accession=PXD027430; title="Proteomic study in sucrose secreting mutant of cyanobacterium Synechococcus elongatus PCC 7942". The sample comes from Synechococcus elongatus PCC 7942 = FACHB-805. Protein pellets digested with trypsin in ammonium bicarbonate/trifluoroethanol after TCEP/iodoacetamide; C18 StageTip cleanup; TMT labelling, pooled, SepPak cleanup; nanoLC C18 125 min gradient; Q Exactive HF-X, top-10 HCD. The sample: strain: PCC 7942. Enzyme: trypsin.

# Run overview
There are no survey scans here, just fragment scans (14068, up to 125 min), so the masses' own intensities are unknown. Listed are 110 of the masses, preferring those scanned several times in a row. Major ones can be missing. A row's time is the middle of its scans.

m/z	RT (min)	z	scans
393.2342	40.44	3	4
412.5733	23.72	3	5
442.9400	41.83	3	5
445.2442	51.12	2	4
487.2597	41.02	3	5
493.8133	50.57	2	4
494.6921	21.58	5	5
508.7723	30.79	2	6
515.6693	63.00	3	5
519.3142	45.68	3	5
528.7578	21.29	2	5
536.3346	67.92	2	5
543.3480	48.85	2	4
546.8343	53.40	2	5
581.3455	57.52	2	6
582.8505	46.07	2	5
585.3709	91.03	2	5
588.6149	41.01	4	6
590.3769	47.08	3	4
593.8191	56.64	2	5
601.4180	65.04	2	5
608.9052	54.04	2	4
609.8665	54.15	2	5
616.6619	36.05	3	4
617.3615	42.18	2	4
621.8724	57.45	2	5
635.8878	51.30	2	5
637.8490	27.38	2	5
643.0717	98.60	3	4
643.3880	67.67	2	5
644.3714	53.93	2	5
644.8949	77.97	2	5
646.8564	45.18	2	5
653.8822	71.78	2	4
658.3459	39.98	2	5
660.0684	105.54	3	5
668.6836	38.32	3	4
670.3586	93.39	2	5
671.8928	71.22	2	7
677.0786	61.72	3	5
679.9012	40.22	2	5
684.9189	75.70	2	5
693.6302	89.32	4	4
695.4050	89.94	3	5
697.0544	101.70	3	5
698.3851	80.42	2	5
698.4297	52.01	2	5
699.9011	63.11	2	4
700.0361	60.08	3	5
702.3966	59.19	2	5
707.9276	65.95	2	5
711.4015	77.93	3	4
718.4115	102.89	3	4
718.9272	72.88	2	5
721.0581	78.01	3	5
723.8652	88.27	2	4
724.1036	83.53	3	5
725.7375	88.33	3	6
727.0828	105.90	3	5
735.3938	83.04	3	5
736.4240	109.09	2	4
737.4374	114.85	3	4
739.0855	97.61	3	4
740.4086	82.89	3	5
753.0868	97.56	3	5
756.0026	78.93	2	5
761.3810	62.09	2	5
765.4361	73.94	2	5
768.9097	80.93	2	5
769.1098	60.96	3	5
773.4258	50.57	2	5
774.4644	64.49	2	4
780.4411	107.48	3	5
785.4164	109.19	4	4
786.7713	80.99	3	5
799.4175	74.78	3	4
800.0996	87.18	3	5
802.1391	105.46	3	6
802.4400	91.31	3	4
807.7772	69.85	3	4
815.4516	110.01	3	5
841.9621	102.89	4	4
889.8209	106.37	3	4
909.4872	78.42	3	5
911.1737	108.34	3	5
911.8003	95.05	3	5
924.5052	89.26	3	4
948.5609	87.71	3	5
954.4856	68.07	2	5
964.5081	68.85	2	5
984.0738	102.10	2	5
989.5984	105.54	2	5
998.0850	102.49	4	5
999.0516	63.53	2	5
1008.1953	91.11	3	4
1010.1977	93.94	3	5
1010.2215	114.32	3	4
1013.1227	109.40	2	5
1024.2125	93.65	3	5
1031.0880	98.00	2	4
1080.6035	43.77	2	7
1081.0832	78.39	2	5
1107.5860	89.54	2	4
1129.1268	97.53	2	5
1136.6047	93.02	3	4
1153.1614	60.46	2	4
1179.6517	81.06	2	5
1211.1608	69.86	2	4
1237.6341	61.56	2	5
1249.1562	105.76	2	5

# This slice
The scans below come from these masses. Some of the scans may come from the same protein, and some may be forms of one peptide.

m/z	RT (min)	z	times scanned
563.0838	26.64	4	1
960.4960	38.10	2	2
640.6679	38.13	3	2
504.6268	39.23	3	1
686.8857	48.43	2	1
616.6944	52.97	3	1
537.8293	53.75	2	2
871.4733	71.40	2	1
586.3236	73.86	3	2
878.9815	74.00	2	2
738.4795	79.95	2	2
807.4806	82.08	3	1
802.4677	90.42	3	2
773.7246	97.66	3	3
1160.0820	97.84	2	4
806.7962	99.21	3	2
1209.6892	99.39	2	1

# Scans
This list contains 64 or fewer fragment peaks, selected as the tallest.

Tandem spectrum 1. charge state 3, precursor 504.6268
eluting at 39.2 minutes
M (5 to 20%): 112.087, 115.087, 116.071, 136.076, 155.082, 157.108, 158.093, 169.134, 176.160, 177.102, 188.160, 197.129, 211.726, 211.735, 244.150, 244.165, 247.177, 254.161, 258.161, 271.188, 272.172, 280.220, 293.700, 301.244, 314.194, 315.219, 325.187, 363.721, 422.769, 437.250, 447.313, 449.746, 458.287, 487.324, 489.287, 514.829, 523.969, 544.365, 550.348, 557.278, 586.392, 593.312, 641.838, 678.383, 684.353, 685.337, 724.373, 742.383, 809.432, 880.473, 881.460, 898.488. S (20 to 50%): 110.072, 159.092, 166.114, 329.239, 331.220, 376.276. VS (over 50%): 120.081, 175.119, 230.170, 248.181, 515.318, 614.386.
Ion assignments: 175.119: y1 +R, 331.220: y2 +R, 166.114: y2 2+, 898.488: y8, 449.746: y8 2+, 329.239: b1 +[TMT6plex]-V, 515.318: b2 +W, 614.386: b3 +V, 157.108: y1-H2O, 158.093: y1-NH3, 314.194: y2-NH3, 557.278: y5-NH3, 684.353: y6-H2O, 685.337: y6-NH3, 880.473: y8-H2O, 881.460: y8-NH3, 301.244: a1, 487.324: a2, 586.392: a3, 169.134: int(VP-CO), 197.129: int(VP), 325.187: int(PVQ), 112.087: imm R-NH3, 159.092: imm W, 230.170: whole tag
Proposed peptides:
1) [TMT6plex]-VWVPVQAGDRR [secure]
From: succinate dehydrogenase (Synpcc7942_0641, Q31QJ6)

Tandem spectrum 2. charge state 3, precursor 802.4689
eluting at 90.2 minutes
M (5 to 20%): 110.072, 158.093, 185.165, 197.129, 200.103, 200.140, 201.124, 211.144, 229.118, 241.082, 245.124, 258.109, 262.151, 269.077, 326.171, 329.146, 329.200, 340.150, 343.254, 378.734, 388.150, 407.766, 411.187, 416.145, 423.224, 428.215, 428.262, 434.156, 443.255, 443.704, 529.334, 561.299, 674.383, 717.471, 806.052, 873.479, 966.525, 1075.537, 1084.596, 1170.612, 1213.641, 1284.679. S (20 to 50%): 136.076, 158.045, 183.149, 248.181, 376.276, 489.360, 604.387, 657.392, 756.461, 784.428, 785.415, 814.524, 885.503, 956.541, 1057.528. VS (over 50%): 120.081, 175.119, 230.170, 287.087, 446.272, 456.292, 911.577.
Ion assignments: 376.276: y1 +K[TMT6plex], 489.360: y2 +L, 604.387: y3 +D, 717.471: y4 +L, 814.524: y5 +P, 407.766: y5 2+, 911.577: y6 +P, 456.292: y6 2+, 343.254: b1 +[TMT6plex]-L, 529.334: b2 +W, 657.392: b3 +Q, 756.461: b4 +V, 885.503: b5 +E, 956.541: b6 +A, 1084.596: b7 +Q, 1213.641: b8 +E, 1284.679: b9 +A, 326.171: int(PLD), 329.146: int(EAQ), 423.224: int(PPLD), 428.215: int(QVEA), 230.170: whole tag
Proposed peptides:
1) [TMT6plex]-LWQVEAQEAPIPPLDLK[TMT6plex] [secure]
From: Flavoprotein (Synpcc7942_1810, Q31M79)

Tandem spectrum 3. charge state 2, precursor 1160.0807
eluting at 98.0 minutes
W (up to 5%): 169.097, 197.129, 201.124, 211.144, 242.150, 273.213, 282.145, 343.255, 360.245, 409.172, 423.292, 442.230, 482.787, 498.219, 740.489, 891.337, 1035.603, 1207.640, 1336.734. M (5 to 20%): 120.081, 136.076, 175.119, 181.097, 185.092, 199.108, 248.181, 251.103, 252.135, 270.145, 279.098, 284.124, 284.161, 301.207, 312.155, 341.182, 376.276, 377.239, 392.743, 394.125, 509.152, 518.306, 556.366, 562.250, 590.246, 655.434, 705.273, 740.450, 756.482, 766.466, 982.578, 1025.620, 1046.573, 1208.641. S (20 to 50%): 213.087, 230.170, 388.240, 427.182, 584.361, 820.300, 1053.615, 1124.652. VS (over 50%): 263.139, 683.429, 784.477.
Ion assignments: 263.139: y2 +PF, 301.207: b1 +[TMT6plex]-A, 388.240: b2 +S, 584.361: b4 +PV, 683.429: b5 +V, 784.477: b6 +T, 982.578: b8 +PT, 1053.615: b9 +A, 1124.652: b10 +A, 1336.734: b12 +PD, 766.466: b6-H2O, 1035.603: b9-H2O, 273.213: a1, 360.245: a2, 556.366: a4, 655.434: a5, 756.482: a6, 1025.620: a9, 169.097: int(AP), 181.097: int(TP-H2O), 185.092: int(SP), 197.129: int(PV), 199.108: int(TP), 201.124: int(VT), 211.144: int(IP), 213.087: int(PD), 251.103: int(DY-CO), 252.135: int(PTA-H2O), 270.145: int(PTA), 279.098: int(DY), 284.124: int(APD), 284.161: int(SPV), 312.155: int(PDV), 341.182: int(PTAA), 394.125: int(DYD), 427.182: int(PDVD), 509.152: int(DYDD), 590.246: int(PDVDY), 705.273: int(PDVDYD), 120.081: imm F, 136.076: imm Y, 230.170: whole tag
Proposed peptides:
1) [TMT6plex]-ASPVVTPTAAPDVDYDDIPF [secure]
From: Single-stranded DNA-binding protein (Synpcc7942_0079, Q31S58)

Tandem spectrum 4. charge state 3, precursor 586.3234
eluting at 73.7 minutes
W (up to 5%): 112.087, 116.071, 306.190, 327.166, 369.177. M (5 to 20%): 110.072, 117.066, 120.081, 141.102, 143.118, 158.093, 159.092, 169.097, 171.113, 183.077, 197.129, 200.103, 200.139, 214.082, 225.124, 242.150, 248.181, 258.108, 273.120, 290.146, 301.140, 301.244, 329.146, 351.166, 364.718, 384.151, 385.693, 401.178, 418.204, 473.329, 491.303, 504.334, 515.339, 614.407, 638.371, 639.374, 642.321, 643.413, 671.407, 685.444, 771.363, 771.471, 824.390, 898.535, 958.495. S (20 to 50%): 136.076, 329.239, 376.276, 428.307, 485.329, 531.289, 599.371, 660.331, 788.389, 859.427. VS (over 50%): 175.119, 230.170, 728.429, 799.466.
Ion assignments: 175.119: y1 +R, 290.146: y2 +D, 418.204: y3 +Q, 531.289: y4 +L, 660.331: y5 +E, 788.389: y6 +Q, 859.427: y7 +A, 958.495: y8 +V, 329.239: b1 +[TMT6plex]-V, 428.307: b2 +V, 485.329: b3 +G, 671.407: b4 +W, 728.429: b5 +G, 799.466: b6 +A, 898.535: b7 +V, 158.093: y1-NH3, 273.120: y2-NH3, 401.178: y3-NH3, 642.321: y5-H2O, 771.363: y6-NH3, 385.693: y6-H2O 2+, 301.244: a1, 643.413: a4, 771.471: a6, 143.118: int(AV-CO), 171.113: int(AV), 200.103: int(AQ), 242.150: int(LQ), 258.108: int(QE), 329.146: int(AQE), 112.087: imm R-NH3, 159.092: imm W, 230.170: whole tag
Proposed peptides:
1) [TMT6plex]-VVGWGAVAQELQDR [secure]
From: Single-stranded DNA-binding protein (Synpcc7942_0079, Q31S58)

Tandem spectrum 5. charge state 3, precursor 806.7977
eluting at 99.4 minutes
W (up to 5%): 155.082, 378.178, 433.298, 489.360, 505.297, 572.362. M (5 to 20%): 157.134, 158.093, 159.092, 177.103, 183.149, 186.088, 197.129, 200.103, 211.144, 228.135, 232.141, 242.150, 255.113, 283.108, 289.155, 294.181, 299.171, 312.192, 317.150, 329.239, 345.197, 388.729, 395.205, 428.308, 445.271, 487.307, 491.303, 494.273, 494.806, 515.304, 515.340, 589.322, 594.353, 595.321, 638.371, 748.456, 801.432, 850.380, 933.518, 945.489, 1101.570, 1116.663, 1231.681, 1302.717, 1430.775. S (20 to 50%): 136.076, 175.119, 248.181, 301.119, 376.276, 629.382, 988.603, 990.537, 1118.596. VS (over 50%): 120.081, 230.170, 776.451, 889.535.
Ion assignments: 175.119: y1 +R, 232.141: y2 +G, 395.205: y3 +Y, 494.273: y4 +V, 595.321: y5 +T, 933.518: y8 +QPL, 990.537: y9 +G, 1118.596: y10 +Q, 1231.681: y11 +L, 1302.717: y12 +A, 1430.775: y13 +Q, 329.239: b1 +[TMT6plex]-V, 428.308: b2 +V, 515.340: b3 +S, 629.382: b4 +N, 776.451: b5 +F, 889.535: b6 +I, 988.603: b7 +V, 1116.663: b8 +Q, 158.093: y1-NH3, 378.178: y3-NH3, 1101.570: y10-NH3, 748.456: a5, 183.149: int(PL-CO), 186.088: int(QG), 200.103: int(QA), 211.144: int(PL), 228.135: int(VQ), 242.150: int(LQ), 294.181: int(PLT-H2O), 299.171: int(VQA), 312.192: int(PLT), 120.081: imm F, 136.076: imm Y, 230.170: whole tag
Proposed peptides:
1) [TMT6plex]-VVSNFIVQALQGQPLTVYGR [secure]
From: UDP-glucuronate decarboxylase (Synpcc7942_1149, Q31P40)

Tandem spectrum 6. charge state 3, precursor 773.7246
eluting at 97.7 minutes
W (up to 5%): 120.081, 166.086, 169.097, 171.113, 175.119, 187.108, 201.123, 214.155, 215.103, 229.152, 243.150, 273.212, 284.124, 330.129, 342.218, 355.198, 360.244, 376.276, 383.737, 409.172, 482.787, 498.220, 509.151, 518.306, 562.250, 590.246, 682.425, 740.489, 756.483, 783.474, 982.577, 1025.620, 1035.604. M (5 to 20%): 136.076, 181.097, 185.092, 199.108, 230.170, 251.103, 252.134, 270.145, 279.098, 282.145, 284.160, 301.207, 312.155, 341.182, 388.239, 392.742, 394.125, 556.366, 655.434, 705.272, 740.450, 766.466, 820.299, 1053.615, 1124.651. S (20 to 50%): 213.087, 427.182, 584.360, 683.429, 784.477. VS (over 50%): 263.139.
Same neutral mass as scan 3, at another charge and at about the same time. The peaks in common include scan 3's b2, b4, b5, b6, b8, b9, b10 and y2.
Ion assignments: 166.086: y1 +F, 263.139: y2 +P, 301.207: b1 +[TMT6plex]-A, 388.239: b2 +S, 584.360: b4 +PV, 683.429: b5 +V, 784.477: b6 +T, 982.577: b8 +PT, 1053.615: b9 +A, 1124.651: b10 +A, 766.466: b6-H2O, 1035.604: b9-H2O, 273.212: a1, 360.244: a2, 556.366: a4, 655.434: a5, 756.483: a6, 1025.620: a9, 169.097: int(AP), 171.113: int(TP-CO), 181.097: int(TP-H2O), 185.092: int(SP), 187.108: int(DV-CO), 199.108: int(TP), 201.123: int(VT), 213.087: int(PD), 215.103: int(DV), 251.103: int(DY-CO), 252.134: int(PTA-H2O), 270.145: int(PTA), 279.098: int(DY), 284.124: int(APD), 284.160: int(SPV), 312.155: int(PDV), 330.129: int(DVD), 341.182: int(PTAA), 394.125: int(DYD), 427.182: int(PDVD), 509.151: int(DYDD), 590.246: int(PDVDY), 705.272: int(PDVDYD), 120.081: imm F, 136.076: imm Y, 230.170: whole tag
Proposed peptides:
1) [TMT6plex]-ASPVVTPTAAPDVDYDDIPF [secure]
From: Single-stranded DNA-binding protein (Synpcc7942_0079, Q31S58)

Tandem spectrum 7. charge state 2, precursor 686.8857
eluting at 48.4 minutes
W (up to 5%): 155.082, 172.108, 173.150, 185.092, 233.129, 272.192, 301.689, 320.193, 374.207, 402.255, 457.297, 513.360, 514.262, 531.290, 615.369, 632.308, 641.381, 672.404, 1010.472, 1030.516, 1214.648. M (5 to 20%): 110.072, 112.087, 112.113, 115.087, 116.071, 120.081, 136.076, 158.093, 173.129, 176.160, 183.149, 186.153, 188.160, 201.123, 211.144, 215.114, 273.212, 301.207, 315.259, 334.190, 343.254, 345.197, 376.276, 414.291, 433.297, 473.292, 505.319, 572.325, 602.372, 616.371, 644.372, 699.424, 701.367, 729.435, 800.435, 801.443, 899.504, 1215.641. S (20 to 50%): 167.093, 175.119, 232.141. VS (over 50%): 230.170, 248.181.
Ion assignments: 175.119: y1 +R, 232.141: y2 +G, 672.404: y6, 801.443: y7 +E, 1030.516: y9 +ND, 343.254: b1 +[TMT6plex]-L, 457.297: b2 +N, 572.325: b3 +D, 701.367: b4 +E, 800.435: b5 +V, 899.504: b6 +V, 158.093: y1-NH3, 215.114: y2-NH3, 315.259: a1, 112.087: imm R-NH3, 230.170: whole tag
Proposed peptides:
1) [TMT6plex]-LNDEVVLEGR [secure]
From: Single-stranded DNA-binding protein (Synpcc7942_0079, Q31S58)

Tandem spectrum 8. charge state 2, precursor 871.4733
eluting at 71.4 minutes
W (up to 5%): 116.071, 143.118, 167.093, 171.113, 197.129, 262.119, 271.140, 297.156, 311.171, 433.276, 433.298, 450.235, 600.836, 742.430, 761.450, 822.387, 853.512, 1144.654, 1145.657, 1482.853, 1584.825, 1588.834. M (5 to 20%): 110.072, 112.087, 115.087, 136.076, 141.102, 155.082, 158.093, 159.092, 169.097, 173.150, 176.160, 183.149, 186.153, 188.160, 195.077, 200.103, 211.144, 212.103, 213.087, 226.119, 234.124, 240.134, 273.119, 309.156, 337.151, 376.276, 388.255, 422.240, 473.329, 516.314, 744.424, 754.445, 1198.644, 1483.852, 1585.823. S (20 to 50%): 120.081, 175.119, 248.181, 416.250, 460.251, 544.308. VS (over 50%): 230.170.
Ion assignments: 175.119: y1 +R, 460.251: y4 +GLD, 1198.644: y11, 416.250: b1 +[TMT6plex]-W, 544.308: b2 +Q, 754.445: b4 +PL, 853.512: b5 +V, 158.093: y1-NH3, 273.119: y2-NH3, 388.255: a1, 516.314: a2, 112.087: imm R-NH3, 159.092: imm W, 230.170: whole tag
Proposed peptides:
1) [TMT6plex]-WQPLVSVQDGLDR [secure]
From: UDP-glucuronate decarboxylase (Synpcc7942_1149, Q31P40)

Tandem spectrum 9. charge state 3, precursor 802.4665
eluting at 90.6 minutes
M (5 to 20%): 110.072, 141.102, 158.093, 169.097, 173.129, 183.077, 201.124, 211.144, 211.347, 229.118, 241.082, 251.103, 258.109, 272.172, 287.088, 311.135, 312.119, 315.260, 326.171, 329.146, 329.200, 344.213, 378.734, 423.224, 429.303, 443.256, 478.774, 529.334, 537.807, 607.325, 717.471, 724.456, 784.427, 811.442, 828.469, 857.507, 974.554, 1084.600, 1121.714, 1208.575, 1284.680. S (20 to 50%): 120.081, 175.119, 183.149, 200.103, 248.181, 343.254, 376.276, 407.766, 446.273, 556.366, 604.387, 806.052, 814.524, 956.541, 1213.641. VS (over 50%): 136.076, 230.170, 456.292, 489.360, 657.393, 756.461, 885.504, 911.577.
The same precursor as scan 2 and at about the same time. Shared peaks include that scan's y1, y2, y3, y4, y5, y5 2+, y6 and y6 2+.
Ion assignments: 376.276: y1 +K[TMT6plex], 489.360: y2 +L, 604.387: y3 +D, 717.471: y4 +L, 814.524: y5 +P, 407.766: y5 2+, 911.577: y6 +P, 456.292: y6 2+, 1121.714: y8 +PI, 343.254: b1 +[TMT6plex]-L, 529.334: b2 +W, 657.393: b3 +Q, 756.461: b4 +V, 885.504: b5 +E, 956.541: b6 +A, 1084.600: b7 +Q, 1213.641: b8 +E, 1284.680: b9 +A, 315.260: a1, 857.507: a5, 141.102: int(AP-CO), 169.097: int(AP), 183.149: int(PI-CO), 200.103: int(AQ), 201.124: int(VE-CO), 211.144: int(PI), 229.118: int(VE), 258.109: int(QE), 311.135: int(EAQ-H2O), 326.171: int(PLD), 329.146: int(EAQ), 423.224: int(PPLD), 230.170: whole tag
Proposed peptides:
1) [TMT6plex]-LWQVEAQEAPIPPLDLK[TMT6plex] [secure]
From: Flavoprotein (Synpcc7942_1810, Q31M79)
Probably co-isolated: [TMT6plex]-NIVPAYSLEDFVASLERPR/3 at m/z 802.44, with 175.119: y1, 272.172: y2, 556.366: b3, 724.456: b5, 828.469: y7, 974.554: b7

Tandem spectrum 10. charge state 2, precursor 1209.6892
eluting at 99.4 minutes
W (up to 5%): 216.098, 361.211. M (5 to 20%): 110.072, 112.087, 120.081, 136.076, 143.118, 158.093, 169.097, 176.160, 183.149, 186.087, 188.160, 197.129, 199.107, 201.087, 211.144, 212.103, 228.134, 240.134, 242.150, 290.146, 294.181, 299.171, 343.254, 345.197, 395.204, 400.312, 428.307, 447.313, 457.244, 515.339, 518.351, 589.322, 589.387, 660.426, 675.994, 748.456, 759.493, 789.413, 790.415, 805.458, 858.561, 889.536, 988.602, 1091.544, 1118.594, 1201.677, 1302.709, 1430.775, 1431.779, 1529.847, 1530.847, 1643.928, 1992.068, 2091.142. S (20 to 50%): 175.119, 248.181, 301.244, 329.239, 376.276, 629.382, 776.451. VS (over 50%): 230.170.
Same neutral mass as scan 5, in a different charge state and at about the same time. The peaks in common include scan 5's b5, b6, b7, y1, y3, y10, y12 and y13.
Ion assignments: 175.119: y1 +R, 395.204: y3 +YG, 805.458: y7, 1118.594: y10 +QGQ, 1302.709: y12 +AL, 1430.775: y13 +Q, 1529.847: y14 +V, 329.239: b1 +[TMT6plex]-V, 428.307: b2 +V, 515.339: b3 +S, 629.382: b4 +N, 776.451: b5 +F, 889.536: b6 +I, 988.602: b7 +V, 158.093: y1-NH3, 301.244: a1, 400.312: a2, 748.456: a5, 299.171: int(VQA), 112.087: imm R-NH3, 120.081: imm F, 136.076: imm Y, 230.170: whole tag, 1431.779: y13 iso1, 1530.847: y14 iso1
Proposed peptides:
1) [TMT6plex]-VVSNFIVQALQGQPLTVYGR [secure]
From: UDP-glucuronate decarboxylase (Synpcc7942_1149, Q31P40)

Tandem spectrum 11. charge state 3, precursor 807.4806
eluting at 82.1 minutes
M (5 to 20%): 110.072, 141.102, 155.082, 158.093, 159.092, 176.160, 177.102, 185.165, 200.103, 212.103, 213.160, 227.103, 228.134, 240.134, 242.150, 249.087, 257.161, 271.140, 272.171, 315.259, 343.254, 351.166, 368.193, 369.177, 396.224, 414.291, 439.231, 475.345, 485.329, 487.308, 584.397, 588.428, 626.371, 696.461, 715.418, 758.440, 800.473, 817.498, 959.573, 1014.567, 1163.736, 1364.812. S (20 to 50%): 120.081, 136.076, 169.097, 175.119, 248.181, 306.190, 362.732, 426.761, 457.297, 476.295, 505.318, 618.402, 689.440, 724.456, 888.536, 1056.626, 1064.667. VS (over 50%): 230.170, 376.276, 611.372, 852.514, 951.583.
Ion assignments: 376.276: y1 +K[TMT6plex], 505.318: y2 +E, 618.402: y3 +L, 689.440: y4 +A, 817.498: y5 +Q, 888.536: y6 +A, 959.573: y7 +A, 1056.626: y8 +P, 343.254: b1 +[TMT6plex]-L, 457.297: b2 +N, 611.372: b4 +PG, 724.456: b5 +L, 852.514: b6 +Q, 951.583: b7 +V, 1064.667: b8 +I, 1163.736: b9 +V, 1364.812: b11 +SN, 487.308: y2-H2O, 800.473: y5-NH3, 315.259: a1, 696.461: a5, 141.102: int(PA-CO), 155.082: int(PG), 169.097: int(PA), 185.165: int(VI-CO), 200.103: int(AQ), 212.103: int(NP), 213.160: int(VI), 228.134: int(QV), 240.134: int(PAA), 242.150: int(LQ), 271.140: int(AAQ), 368.193: int(PAAQ), 396.224: int(PGLQ), 439.231: int(PAAQA), 230.170: whole tag
Proposed peptides:
1) [TMT6plex]-LNPGLQVIVSNPAAQALEK[TMT6plex] [secure]
From: Flavoprotein (Synpcc7942_1810, Q31M79)

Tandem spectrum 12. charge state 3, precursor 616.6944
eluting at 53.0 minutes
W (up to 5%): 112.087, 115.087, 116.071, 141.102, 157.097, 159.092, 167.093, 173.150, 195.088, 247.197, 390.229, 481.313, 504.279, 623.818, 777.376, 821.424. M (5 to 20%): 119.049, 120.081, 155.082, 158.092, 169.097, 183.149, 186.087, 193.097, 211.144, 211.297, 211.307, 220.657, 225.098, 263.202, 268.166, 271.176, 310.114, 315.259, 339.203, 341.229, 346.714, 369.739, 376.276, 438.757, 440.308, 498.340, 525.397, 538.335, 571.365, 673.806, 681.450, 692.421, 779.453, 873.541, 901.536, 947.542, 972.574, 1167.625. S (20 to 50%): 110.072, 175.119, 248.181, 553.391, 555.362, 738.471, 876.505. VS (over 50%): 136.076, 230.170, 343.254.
Ion assignments: 175.119: y1 +R, 498.340: y4 +PLI, 555.362: y5 +G, 692.421: y6 +H, 346.714: y6 2+, 779.453: y7 +S, 390.229: y7 2+, 876.505: y8 +P, 438.757: y8 2+, 947.542: y9 +A, 1167.625: y11 +GY, 343.254: b1 +[TMT6plex]-L, 440.308: b2 +P, 553.391: b3 +I, 681.450: b4 +Q, 738.471: b5 +G, 901.536: b6 +Y, 972.574: b7 +A, 158.092: y1-NH3, 271.176: y2-NH3, 481.313: y4-NH3, 538.335: y5-NH3, 315.259: a1, 525.397: a3, 873.541: a6, 141.102: int(AP-CO), 155.082: int(GP), 167.093: int(HG-CO), 169.097: int(AP), 183.149: int(PI-CO), 186.087: int(QG), 195.088: int(HG), 211.144: int(PI), 225.098: int(SH), 268.166: int(GPL), 339.203: int(PIQ), 110.072: imm H, 112.087: imm R-NH3, 136.076: imm Y, 230.170: whole tag
Proposed peptides:
1) [TMT6plex]-LPIQGYAPSHGPLIR [secure]
From: Flavoprotein (Synpcc7942_1810, Q31M79)

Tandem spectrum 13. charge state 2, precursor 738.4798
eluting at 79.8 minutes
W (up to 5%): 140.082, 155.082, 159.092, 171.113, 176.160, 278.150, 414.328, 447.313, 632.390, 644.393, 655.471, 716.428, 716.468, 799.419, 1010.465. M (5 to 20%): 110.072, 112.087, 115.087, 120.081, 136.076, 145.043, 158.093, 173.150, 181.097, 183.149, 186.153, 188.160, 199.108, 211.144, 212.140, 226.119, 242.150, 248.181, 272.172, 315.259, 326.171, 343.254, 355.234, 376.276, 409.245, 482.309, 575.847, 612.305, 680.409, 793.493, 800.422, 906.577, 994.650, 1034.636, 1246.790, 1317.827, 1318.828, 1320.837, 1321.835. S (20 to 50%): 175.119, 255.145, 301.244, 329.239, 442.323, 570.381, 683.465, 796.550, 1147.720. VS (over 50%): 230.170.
Ion assignments: 175.119: y1 +R, 272.172: y2 +P, 482.309: y4 +PI, 680.409: y6 +PT, 793.493: y7 +L, 906.577: y8 +L, 1034.636: y9 +Q, 1147.720: y10 +L, 329.239: b1 +[TMT6plex]-V, 442.323: b2 +L, 570.381: b3 +Q, 683.465: b4 +L, 796.550: b5 +L, 994.650: b7 +PT, 158.093: y1-NH3, 255.145: y2-NH3, 301.244: a1, 414.328: a2, 655.471: a4, 171.113: int(PT-CO), 181.097: int(PT-H2O), 183.149: int(LP-CO), 199.108: int(PT), 211.144: int(LP), 242.150: int(LQ), 355.234: int(LQL), 409.245: int(LPTP), 112.087: imm R-NH3, 230.170: whole tag
Proposed peptides:
1) [TMT6plex]-VLQLLPTPIPR [secure]
From: Flavoprotein (Synpcc7942_1810, Q31M79)

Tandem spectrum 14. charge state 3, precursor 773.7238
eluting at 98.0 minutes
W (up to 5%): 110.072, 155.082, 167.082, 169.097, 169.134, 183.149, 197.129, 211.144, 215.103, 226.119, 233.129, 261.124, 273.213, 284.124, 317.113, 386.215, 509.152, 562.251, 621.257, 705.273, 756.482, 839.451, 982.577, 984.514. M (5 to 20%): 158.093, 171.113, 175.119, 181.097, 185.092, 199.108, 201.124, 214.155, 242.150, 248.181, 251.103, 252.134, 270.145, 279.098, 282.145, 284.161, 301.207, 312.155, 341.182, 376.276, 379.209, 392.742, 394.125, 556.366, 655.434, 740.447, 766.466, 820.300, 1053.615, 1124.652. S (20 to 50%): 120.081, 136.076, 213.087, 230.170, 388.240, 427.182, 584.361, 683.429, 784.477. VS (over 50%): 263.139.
The same precursor as scan 6 and at about the same time. The peaks in common include that scan's b2, b4, b5, b6, b8, b9, b10 and y2.
Ion assignments: 263.139: y2 +PF, 301.207: b1 +[TMT6plex]-A, 388.240: b2 +S, 584.361: b4 +PV, 683.429: b5 +V, 784.477: b6 +T, 982.577: b8 +PT, 1053.615: b9 +A, 1124.652: b10 +A, 766.466: b6-H2O, 273.213: a1, 556.366: a4, 655.434: a5, 756.482: a6, 167.082: int(SP-H2O), 169.097: int(AP), 169.134: int(PV-CO), 171.113: int(TP-CO), 181.097: int(TP-H2O), 183.149: int(IP-CO), 185.092: int(SP), 197.129: int(PV), 199.108: int(TP), 201.124: int(VT), 211.144: int(IP), 213.087: int(PD), 215.103: int(DV), 251.103: int(DY-CO), 252.134: int(PTA-H2O), 270.145: int(PTA), 279.098: int(DY), 284.124: int(APD), 284.161: int(SPV), 312.155: int(PDV), 341.182: int(PTAA), 394.125: int(DYD), 427.182: int(PDVD), 509.152: int(DYDD), 705.273: int(PDVDYD), 120.081: imm F, 136.076: imm Y, 230.170: whole tag
Proposed peptides:
1) [TMT6plex]-ASPVVTPTAAPDVDYDDIPF [probable]
From: Single-stranded DNA-binding protein (Synpcc7942_0079, Q31S58)

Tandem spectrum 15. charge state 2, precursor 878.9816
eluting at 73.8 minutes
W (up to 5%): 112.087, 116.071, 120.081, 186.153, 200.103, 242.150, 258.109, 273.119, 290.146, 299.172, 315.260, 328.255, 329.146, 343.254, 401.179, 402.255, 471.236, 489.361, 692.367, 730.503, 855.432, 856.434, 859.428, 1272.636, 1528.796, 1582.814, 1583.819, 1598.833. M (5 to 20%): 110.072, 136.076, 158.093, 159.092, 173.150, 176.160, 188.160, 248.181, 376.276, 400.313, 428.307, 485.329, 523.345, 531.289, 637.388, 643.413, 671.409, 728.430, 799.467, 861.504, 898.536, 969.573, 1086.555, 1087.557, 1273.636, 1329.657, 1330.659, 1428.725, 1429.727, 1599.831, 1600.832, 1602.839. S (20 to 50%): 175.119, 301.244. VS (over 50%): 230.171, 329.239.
Same neutral mass as scan 4, at another charge and at about the same time. The peaks in common include that scan's b4, b5, b6, b7, y1, y2, y4 and y7.
Ion assignments: 175.119: y1 +R, 290.146: y2 +D, 531.289: y4 +LQ, 859.428: y7 +AQE, 1086.555: y10 +GAV, 1272.636: y11 +W, 1329.657: y12 +G, 1428.725: y13 +V, 329.239: b1 +[TMT6plex]-V, 428.307: b2 +V, 485.329: b3 +G, 671.409: b4 +W, 728.430: b5 +G, 799.467: b6 +A, 898.536: b7 +V, 969.573: b8 +A, 158.093: y1-NH3, 273.119: y2-NH3, 401.179: y3-NH3, 471.236: y8-NH3 2+, 301.244: a1, 400.313: a2, 643.413: a4, 200.103: int(AQ), 242.150: int(LQ), 258.109: int(QE), 299.172: int(VAQ), 329.146: int(AQE), 112.087: imm R-NH3, 159.092: imm W, 230.171: whole tag, 1087.557: y10 iso1
Proposed peptides:
1) [TMT6plex]-VVGWGAVAQELQDR [secure]
From: Single-stranded DNA-binding protein (Synpcc7942_0079, Q31S58)

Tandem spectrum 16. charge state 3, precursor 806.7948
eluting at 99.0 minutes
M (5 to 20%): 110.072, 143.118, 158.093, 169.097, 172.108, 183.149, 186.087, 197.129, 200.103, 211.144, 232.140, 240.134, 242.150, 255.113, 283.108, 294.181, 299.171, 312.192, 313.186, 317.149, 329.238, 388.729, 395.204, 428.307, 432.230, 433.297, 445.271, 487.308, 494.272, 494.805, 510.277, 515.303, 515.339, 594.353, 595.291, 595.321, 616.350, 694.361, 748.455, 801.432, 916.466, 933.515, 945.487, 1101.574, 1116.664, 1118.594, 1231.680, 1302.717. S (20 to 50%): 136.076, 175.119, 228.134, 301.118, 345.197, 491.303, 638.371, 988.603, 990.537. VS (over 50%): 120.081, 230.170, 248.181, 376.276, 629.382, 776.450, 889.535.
The same neutral mass as scan 10, at another charge and at about the same time. The peaks in common include that scan's b4, b5, b6, b7, y1, y3, y10 and y12.
Ion assignments: 175.119: y1 +R, 232.140: y2 +G, 395.204: y3 +Y, 494.272: y4 +V, 595.321: y5 +T, 933.515: y8 +QPL, 990.537: y9 +G, 1118.594: y10 +Q, 1231.680: y11 +L, 1302.717: y12 +A, 329.238: b1 +[TMT6plex]-V, 428.307: b2 +V, 515.339: b3 +S, 629.382: b4 +N, 776.450: b5 +F, 889.535: b6 +I, 988.603: b7 +V, 1116.664: b8 +Q, 158.093: y1-NH3, 1101.574: y10-NH3, 748.455: a5, 172.108: int(QA-CO), 183.149: int(PL-CO), 186.087: int(QG), 200.103: int(QA), 211.144: int(PL), 228.134: int(VQ), 242.150: int(LQ), 294.181: int(PLT-H2O), 299.171: int(VQA), 312.192: int(PLT), 313.186: int(QAL), 120.081: imm F, 136.076: imm Y, 230.170: whole tag
Proposed peptides:
1) [TMT6plex]-VVSNFIVQALQGQPLTVYGR [secure]
From: UDP-glucuronate decarboxylase (Synpcc7942_1149, Q31P40)

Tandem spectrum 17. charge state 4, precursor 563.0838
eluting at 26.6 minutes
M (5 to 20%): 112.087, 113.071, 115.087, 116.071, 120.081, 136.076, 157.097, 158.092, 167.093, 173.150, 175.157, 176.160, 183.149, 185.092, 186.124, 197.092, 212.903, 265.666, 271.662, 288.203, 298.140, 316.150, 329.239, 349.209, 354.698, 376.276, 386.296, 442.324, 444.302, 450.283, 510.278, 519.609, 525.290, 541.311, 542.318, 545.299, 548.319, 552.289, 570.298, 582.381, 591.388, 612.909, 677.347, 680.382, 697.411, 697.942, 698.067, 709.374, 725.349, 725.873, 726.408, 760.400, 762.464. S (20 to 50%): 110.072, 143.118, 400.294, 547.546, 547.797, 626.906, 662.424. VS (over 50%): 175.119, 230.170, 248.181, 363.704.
Ion assignments: 175.119: y1 +R, 542.318: y4 +PNR, 271.662: y4 2+, 726.408: y6 +PS, 363.704: y6 2+, 677.347: y13 2+, 725.873: y14 2+ +P, 329.239: b1 +[TMT6plex]-V, 442.324: b2 +I, 400.294: b3 2+ +K[TMT6plex], 591.388: b7 2+, 626.906: b8 2+ +A, 662.424: b9 2+ +A, 697.942: b10 2+ +A, 762.464: b11 2+ +E, 158.092: y1-NH3, 525.290: y4-NH3, 709.374: y6-NH3, 354.698: y6-H2O 2+, 582.381: b7-H2O 2+, 298.140: int(AEP), 552.289: int(PSPNR), 112.087: imm R-NH3, 230.170: whole tag
Proposed peptides:
1) [TMT6plex]-VIK[TMT6plex]PPTSAAAEPSPNRR [secure]
From: Uncharacterized protein (Synpcc7942_1909, Q31LY0)

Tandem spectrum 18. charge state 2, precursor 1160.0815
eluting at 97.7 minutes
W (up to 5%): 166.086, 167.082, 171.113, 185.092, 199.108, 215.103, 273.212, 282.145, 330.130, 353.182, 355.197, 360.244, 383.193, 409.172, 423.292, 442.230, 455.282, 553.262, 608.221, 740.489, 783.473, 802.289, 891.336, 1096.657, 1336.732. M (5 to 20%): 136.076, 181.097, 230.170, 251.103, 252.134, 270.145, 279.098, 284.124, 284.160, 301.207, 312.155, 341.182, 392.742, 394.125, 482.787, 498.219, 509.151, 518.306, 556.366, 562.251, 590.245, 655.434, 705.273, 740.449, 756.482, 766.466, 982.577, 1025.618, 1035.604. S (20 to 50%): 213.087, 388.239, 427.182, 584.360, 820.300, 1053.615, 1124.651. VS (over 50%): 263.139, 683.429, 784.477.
Same neutral mass as scan 14, in a different charge state and at about the same time. Recurring here: that scan's b2, b4, b5, b6, b8, b9, b10 and y2.
Ion assignments: 166.086: y1 +F, 263.139: y2 +P, 301.207: b1 +[TMT6plex]-A, 388.239: b2 +S, 584.360: b4 +PV, 683.429: b5 +V, 784.477: b6 +T, 982.577: b8 +PT, 1053.615: b9 +A, 1124.651: b10 +A, 1336.732: b12 +PD, 766.466: b6-H2O, 1035.604: b9-H2O, 273.212: a1, 360.244: a2, 556.366: a4, 655.434: a5, 756.482: a6, 1025.618: a9, 1096.657: a10, 167.082: int(SP-H2O), 171.113: int(TP-CO), 181.097: int(TP-H2O), 185.092: int(SP), 199.108: int(TP), 213.087: int(PD), 215.103: int(DV), 251.103: int(DY-CO), 252.134: int(PTA-H2O), 270.145: int(PTA), 279.098: int(DY), 284.124: int(APD), 284.160: int(SPV), 312.155: int(PDV), 330.130: int(DVD), 341.182: int(PTAA), 383.193: int(APDV), 394.125: int(DYD), 427.182: int(PDVD), 509.151: int(DYDD), 553.262: int(PTAAPD), 590.245: int(PDVDY), 705.273: int(PDVDYD), 136.076: imm Y, 230.170: whole tag
Proposed peptides:
1) [TMT6plex]-ASPVVTPTAAPDVDYDDIPF [secure]
From: Single-stranded DNA-binding protein (Synpcc7942_0079, Q31S58)

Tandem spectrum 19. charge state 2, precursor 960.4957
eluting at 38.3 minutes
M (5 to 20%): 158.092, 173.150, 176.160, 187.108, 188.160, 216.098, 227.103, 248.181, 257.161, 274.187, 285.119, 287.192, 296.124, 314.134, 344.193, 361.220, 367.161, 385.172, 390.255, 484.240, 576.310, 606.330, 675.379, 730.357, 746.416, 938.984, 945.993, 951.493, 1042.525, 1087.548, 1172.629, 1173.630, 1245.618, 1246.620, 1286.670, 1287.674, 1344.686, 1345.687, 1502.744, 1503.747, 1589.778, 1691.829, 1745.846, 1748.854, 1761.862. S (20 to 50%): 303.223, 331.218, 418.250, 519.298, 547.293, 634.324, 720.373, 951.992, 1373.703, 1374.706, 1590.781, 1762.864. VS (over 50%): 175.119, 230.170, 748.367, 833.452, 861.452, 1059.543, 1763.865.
Ion assignments: 175.119: y1 +R, 274.187: y2 +V, 361.220: y3 +S, 576.310: y5 +SQ, 675.379: y6 +V, 746.416: y7 +A, 833.452: y8 +S, 1059.543: y10 +PE, 1172.629: y11 +L, 1286.670: y12 +N, 1373.703: y13 +S, 1502.744: y14 +E, 1589.778: y15 +S, 331.218: b1 +[TMT6plex]-T, 418.250: b2 +S, 547.293: b3 +E, 634.324: b4 +S, 748.367: b5 +N, 861.452: b6 +L, 1087.548: b8 +PE, 1245.618: b10 +SA, 1344.686: b11 +V, 158.092: y1-NH3, 257.161: y2-NH3, 344.193: y3-NH3, 1042.525: y10-NH3, 730.357: b5-H2O, 303.223: a1, 390.255: a2, 519.298: a3, 606.330: a4, 720.373: a5, 951.493: prec-H2O 2+, 951.992: prec-NH3 2+, 187.108: int(VS), 216.098: int(SQ), 227.103: int(PE), 296.124: int(PES-H2O), 314.134: int(PES), 385.172: int(PESA), 484.240: int(PESAV), 230.170: whole tag, 1173.630: y11 iso1, 1246.620: b10 iso1, 1287.674: y12 iso1, 1345.687: b11 iso1, 1374.706: y13 iso1, 1503.747: y14 iso1, 1590.781: y15 iso1
Proposed peptides:
1) [TMT6plex]-TSESNLPESAVSQSVR [secure]
From: Cyanobacterial aminoacyl-tRNA synthetase CAAD domain-containing protein (Synpcc7942_1832, Q31M57)

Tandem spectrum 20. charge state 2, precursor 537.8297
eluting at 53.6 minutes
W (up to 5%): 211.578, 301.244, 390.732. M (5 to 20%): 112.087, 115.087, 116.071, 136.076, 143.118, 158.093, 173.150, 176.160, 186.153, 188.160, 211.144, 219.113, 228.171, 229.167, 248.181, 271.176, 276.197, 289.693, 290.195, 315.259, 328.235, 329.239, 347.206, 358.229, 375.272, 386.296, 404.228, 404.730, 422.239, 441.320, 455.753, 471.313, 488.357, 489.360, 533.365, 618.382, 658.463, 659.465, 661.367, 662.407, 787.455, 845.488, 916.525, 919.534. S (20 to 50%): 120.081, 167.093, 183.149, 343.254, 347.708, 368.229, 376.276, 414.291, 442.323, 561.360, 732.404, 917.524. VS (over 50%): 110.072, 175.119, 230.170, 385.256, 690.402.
Ion assignments: 175.119: y1 +R, 385.256: y3 +PI, 661.367: y5 +FE, 732.404: y6 +A, 343.254: b1 +[TMT6plex]-L, 414.291: b2 +A, 561.360: b3 +F, 690.402: b4 +E, 787.455: b5 +P, 158.093: y1-NH3, 271.176: y2-NH3, 368.229: y3-NH3, 315.259: a1, 386.296: a2, 533.365: a3, 662.407: a4, 183.149: int(PI-CO), 211.144: int(PI), 219.113: int(AF), 112.087: imm R-NH3, 120.081: imm F, 230.170: whole tag
Proposed peptides:
1) [TMT6plex]-LAFEPIR [secure]
From: Flavoprotein (Synpcc7942_1810, Q31M79)

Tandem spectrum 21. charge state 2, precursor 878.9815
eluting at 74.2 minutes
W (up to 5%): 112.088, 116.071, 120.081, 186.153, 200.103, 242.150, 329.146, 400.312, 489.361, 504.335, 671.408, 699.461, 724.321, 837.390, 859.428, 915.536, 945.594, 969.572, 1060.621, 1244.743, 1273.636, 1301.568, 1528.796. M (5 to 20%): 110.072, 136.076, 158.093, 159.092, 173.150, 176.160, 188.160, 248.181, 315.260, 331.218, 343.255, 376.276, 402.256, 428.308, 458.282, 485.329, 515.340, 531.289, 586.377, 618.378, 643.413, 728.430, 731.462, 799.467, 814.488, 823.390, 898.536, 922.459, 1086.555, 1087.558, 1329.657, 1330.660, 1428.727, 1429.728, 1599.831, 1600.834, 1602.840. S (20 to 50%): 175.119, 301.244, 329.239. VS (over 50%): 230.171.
The same neutral mass as scan 4, in a different charge state. Shared peaks include scan 4's b3, b4, b5, b6, b7, y1, y4 and y7.
Ion assignments: 175.119: y1 +R, 531.289: y4 +LQD, 859.428: y7 +AQE, 1086.555: y10 +GAV, 1329.657: y12 +GW, 1428.727: y13 +V, 329.239: b1 +[TMT6plex]-V, 428.308: b2 +V, 485.329: b3 +G, 671.408: b4 +W, 728.430: b5 +G, 799.467: b6 +A, 898.536: b7 +V, 969.572: b8 +A, 158.093: y1-NH3, 301.244: a1, 400.312: a2, 643.413: a4, 242.150: int(AVA), 329.146: int(AQE), 112.088: imm R-NH3, 159.092: imm W, 230.171: whole tag, 1087.558: y10 iso1, 1330.660: y12 iso1
Proposed peptides:
1) [TMT6plex]-VVGWGAVAQELQDR [secure]
From: Single-stranded DNA-binding protein (Synpcc7942_0079, Q31S58)

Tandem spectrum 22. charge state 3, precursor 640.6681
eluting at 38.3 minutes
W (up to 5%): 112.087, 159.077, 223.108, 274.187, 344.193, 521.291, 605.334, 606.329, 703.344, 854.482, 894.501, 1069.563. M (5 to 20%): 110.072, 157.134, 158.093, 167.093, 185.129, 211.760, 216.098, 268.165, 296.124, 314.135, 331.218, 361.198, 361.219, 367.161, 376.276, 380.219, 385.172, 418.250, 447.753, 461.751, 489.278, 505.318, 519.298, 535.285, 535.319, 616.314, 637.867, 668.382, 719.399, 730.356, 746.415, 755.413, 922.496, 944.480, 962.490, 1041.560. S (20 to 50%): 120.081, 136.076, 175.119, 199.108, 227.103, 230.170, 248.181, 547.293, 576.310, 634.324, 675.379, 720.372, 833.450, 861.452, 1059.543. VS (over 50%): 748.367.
Same neutral mass as scan 19, in a different charge state and at about the same time. Shared peaks include that scan's y1, y2, y3, y5, y6, y7, y8 and y10.
Ion assignments: 175.119: y1 +R, 274.187: y2 +V, 361.219: y3 +S, 489.278: y4 +Q, 576.310: y5 +S, 675.379: y6 +V, 746.415: y7 +A, 833.450: y8 +S, 962.490: y9 +E, 1059.543: y10 +P, 331.218: b1 +[TMT6plex]-T, 418.250: b2 +S, 547.293: b3 +E, 634.324: b4 +S, 748.367: b5 +N, 861.452: b6 +L, 158.093: y1-NH3, 344.193: y3-NH3, 944.480: y9-H2O, 616.314: b4-H2O, 730.356: b5-H2O, 519.298: a3, 606.329: a4, 720.372: a5, 159.077: int(SA), 199.108: int(PE-CO), 216.098: int(SQ), 227.103: int(PE), 296.124: int(PES-H2O), 314.135: int(PES), 385.172: int(PESA), 112.087: imm R-NH3, 230.170: whole tag
Proposed peptides:
1) [TMT6plex]-TSESNLPESAVSQSVR [secure]
From: Cyanobacterial aminoacyl-tRNA synthetase CAAD domain-containing protein (Synpcc7942_1832, Q31M57)

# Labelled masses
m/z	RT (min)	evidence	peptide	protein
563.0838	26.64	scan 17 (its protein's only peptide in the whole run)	[TMT6plex]-VIK[TMT6plex]PPTSAAAEPSPNRR	Uncharacterized protein (Q31LY0) (rests on one peptide)
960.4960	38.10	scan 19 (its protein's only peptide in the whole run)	[TMT6plex]-TSESNLPESAVSQSVR	Cyanobacterial aminoacyl-tRNA synthetase CAAD domain-containing protein (Q31M57) (rests on one peptide)
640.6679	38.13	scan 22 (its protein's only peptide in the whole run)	[TMT6plex]-TSESNLPESAVSQSVR	Cyanobacterial aminoacyl-tRNA synthetase CAAD domain-containing protein (Q31M57) (rests on one peptide)
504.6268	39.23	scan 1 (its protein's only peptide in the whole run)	[TMT6plex]-VWVPVQAGDRR	succinate dehydrogenase (Q31QJ6) (rests on one peptide)
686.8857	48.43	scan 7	[TMT6plex]-LNDEVVLEGR	Single-stranded DNA-binding protein (Q31S58)
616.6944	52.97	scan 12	[TMT6plex]-LPIQGYAPSHGPLIR	Flavoprotein (Q31M79)
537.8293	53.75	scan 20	[TMT6plex]-LAFEPIR	Flavoprotein (Q31M79)
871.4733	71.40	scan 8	[TMT6plex]-WQPLVSVQDGLDR	UDP-glucuronate decarboxylase (Q31P40)
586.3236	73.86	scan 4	[TMT6plex]-VVGWGAVAQELQDR	Single-stranded DNA-binding protein (Q31S58)
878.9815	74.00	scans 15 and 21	[TMT6plex]-VVGWGAVAQELQDR	Single-stranded DNA-binding protein (Q31S58)
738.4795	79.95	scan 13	[TMT6plex]-VLQLLPTPIPR	Flavoprotein (Q31M79)
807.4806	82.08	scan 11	[TMT6plex]-LNPGLQVIVSNPAAQALEK[TMT6plex]	Flavoprotein (Q31M79)
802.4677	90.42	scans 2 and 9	[TMT6plex]-LWQVEAQEAPIPPLDLK[TMT6plex]	Flavoprotein (Q31M79)
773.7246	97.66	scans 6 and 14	[TMT6plex]-ASPVVTPTAAPDVDYDDIPF	Single-stranded DNA-binding protein (Q31S58)
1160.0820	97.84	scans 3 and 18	[TMT6plex]-ASPVVTPTAAPDVDYDDIPF	Single-stranded DNA-binding protein (Q31S58)
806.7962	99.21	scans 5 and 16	[TMT6plex]-VVSNFIVQALQGQPLTVYGR	UDP-glucuronate decarboxylase (Q31P40)
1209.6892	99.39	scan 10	[TMT6plex]-VVSNFIVQALQGQPLTVYGR	UDP-glucuronate decarboxylase (Q31P40)

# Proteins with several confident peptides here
- Scans 2, 9, 11, 12, 13 and 20: 5 peptides of Flavoprotein (Synpcc7942_1810, Q31M79). These scans cover residues 102-137, 152-162, 229-243 and 378-384 of its 584 residues.
- Scans 3, 4, 6, 7, 14, 15, 18 and 21: 3 peptides of Single-stranded DNA-binding protein (Synpcc7942_0079, Q31S58). These scans cover residues 47-60, 63-72 and 129-148 of its 148 residues.
- Scans 5, 8, 10 and 16: 2 peptides of UDP-glucuronate decarboxylase (Synpcc7942_1149, Q31P40). These scans cover residues 186-205 and 287-299 of its 325 residues.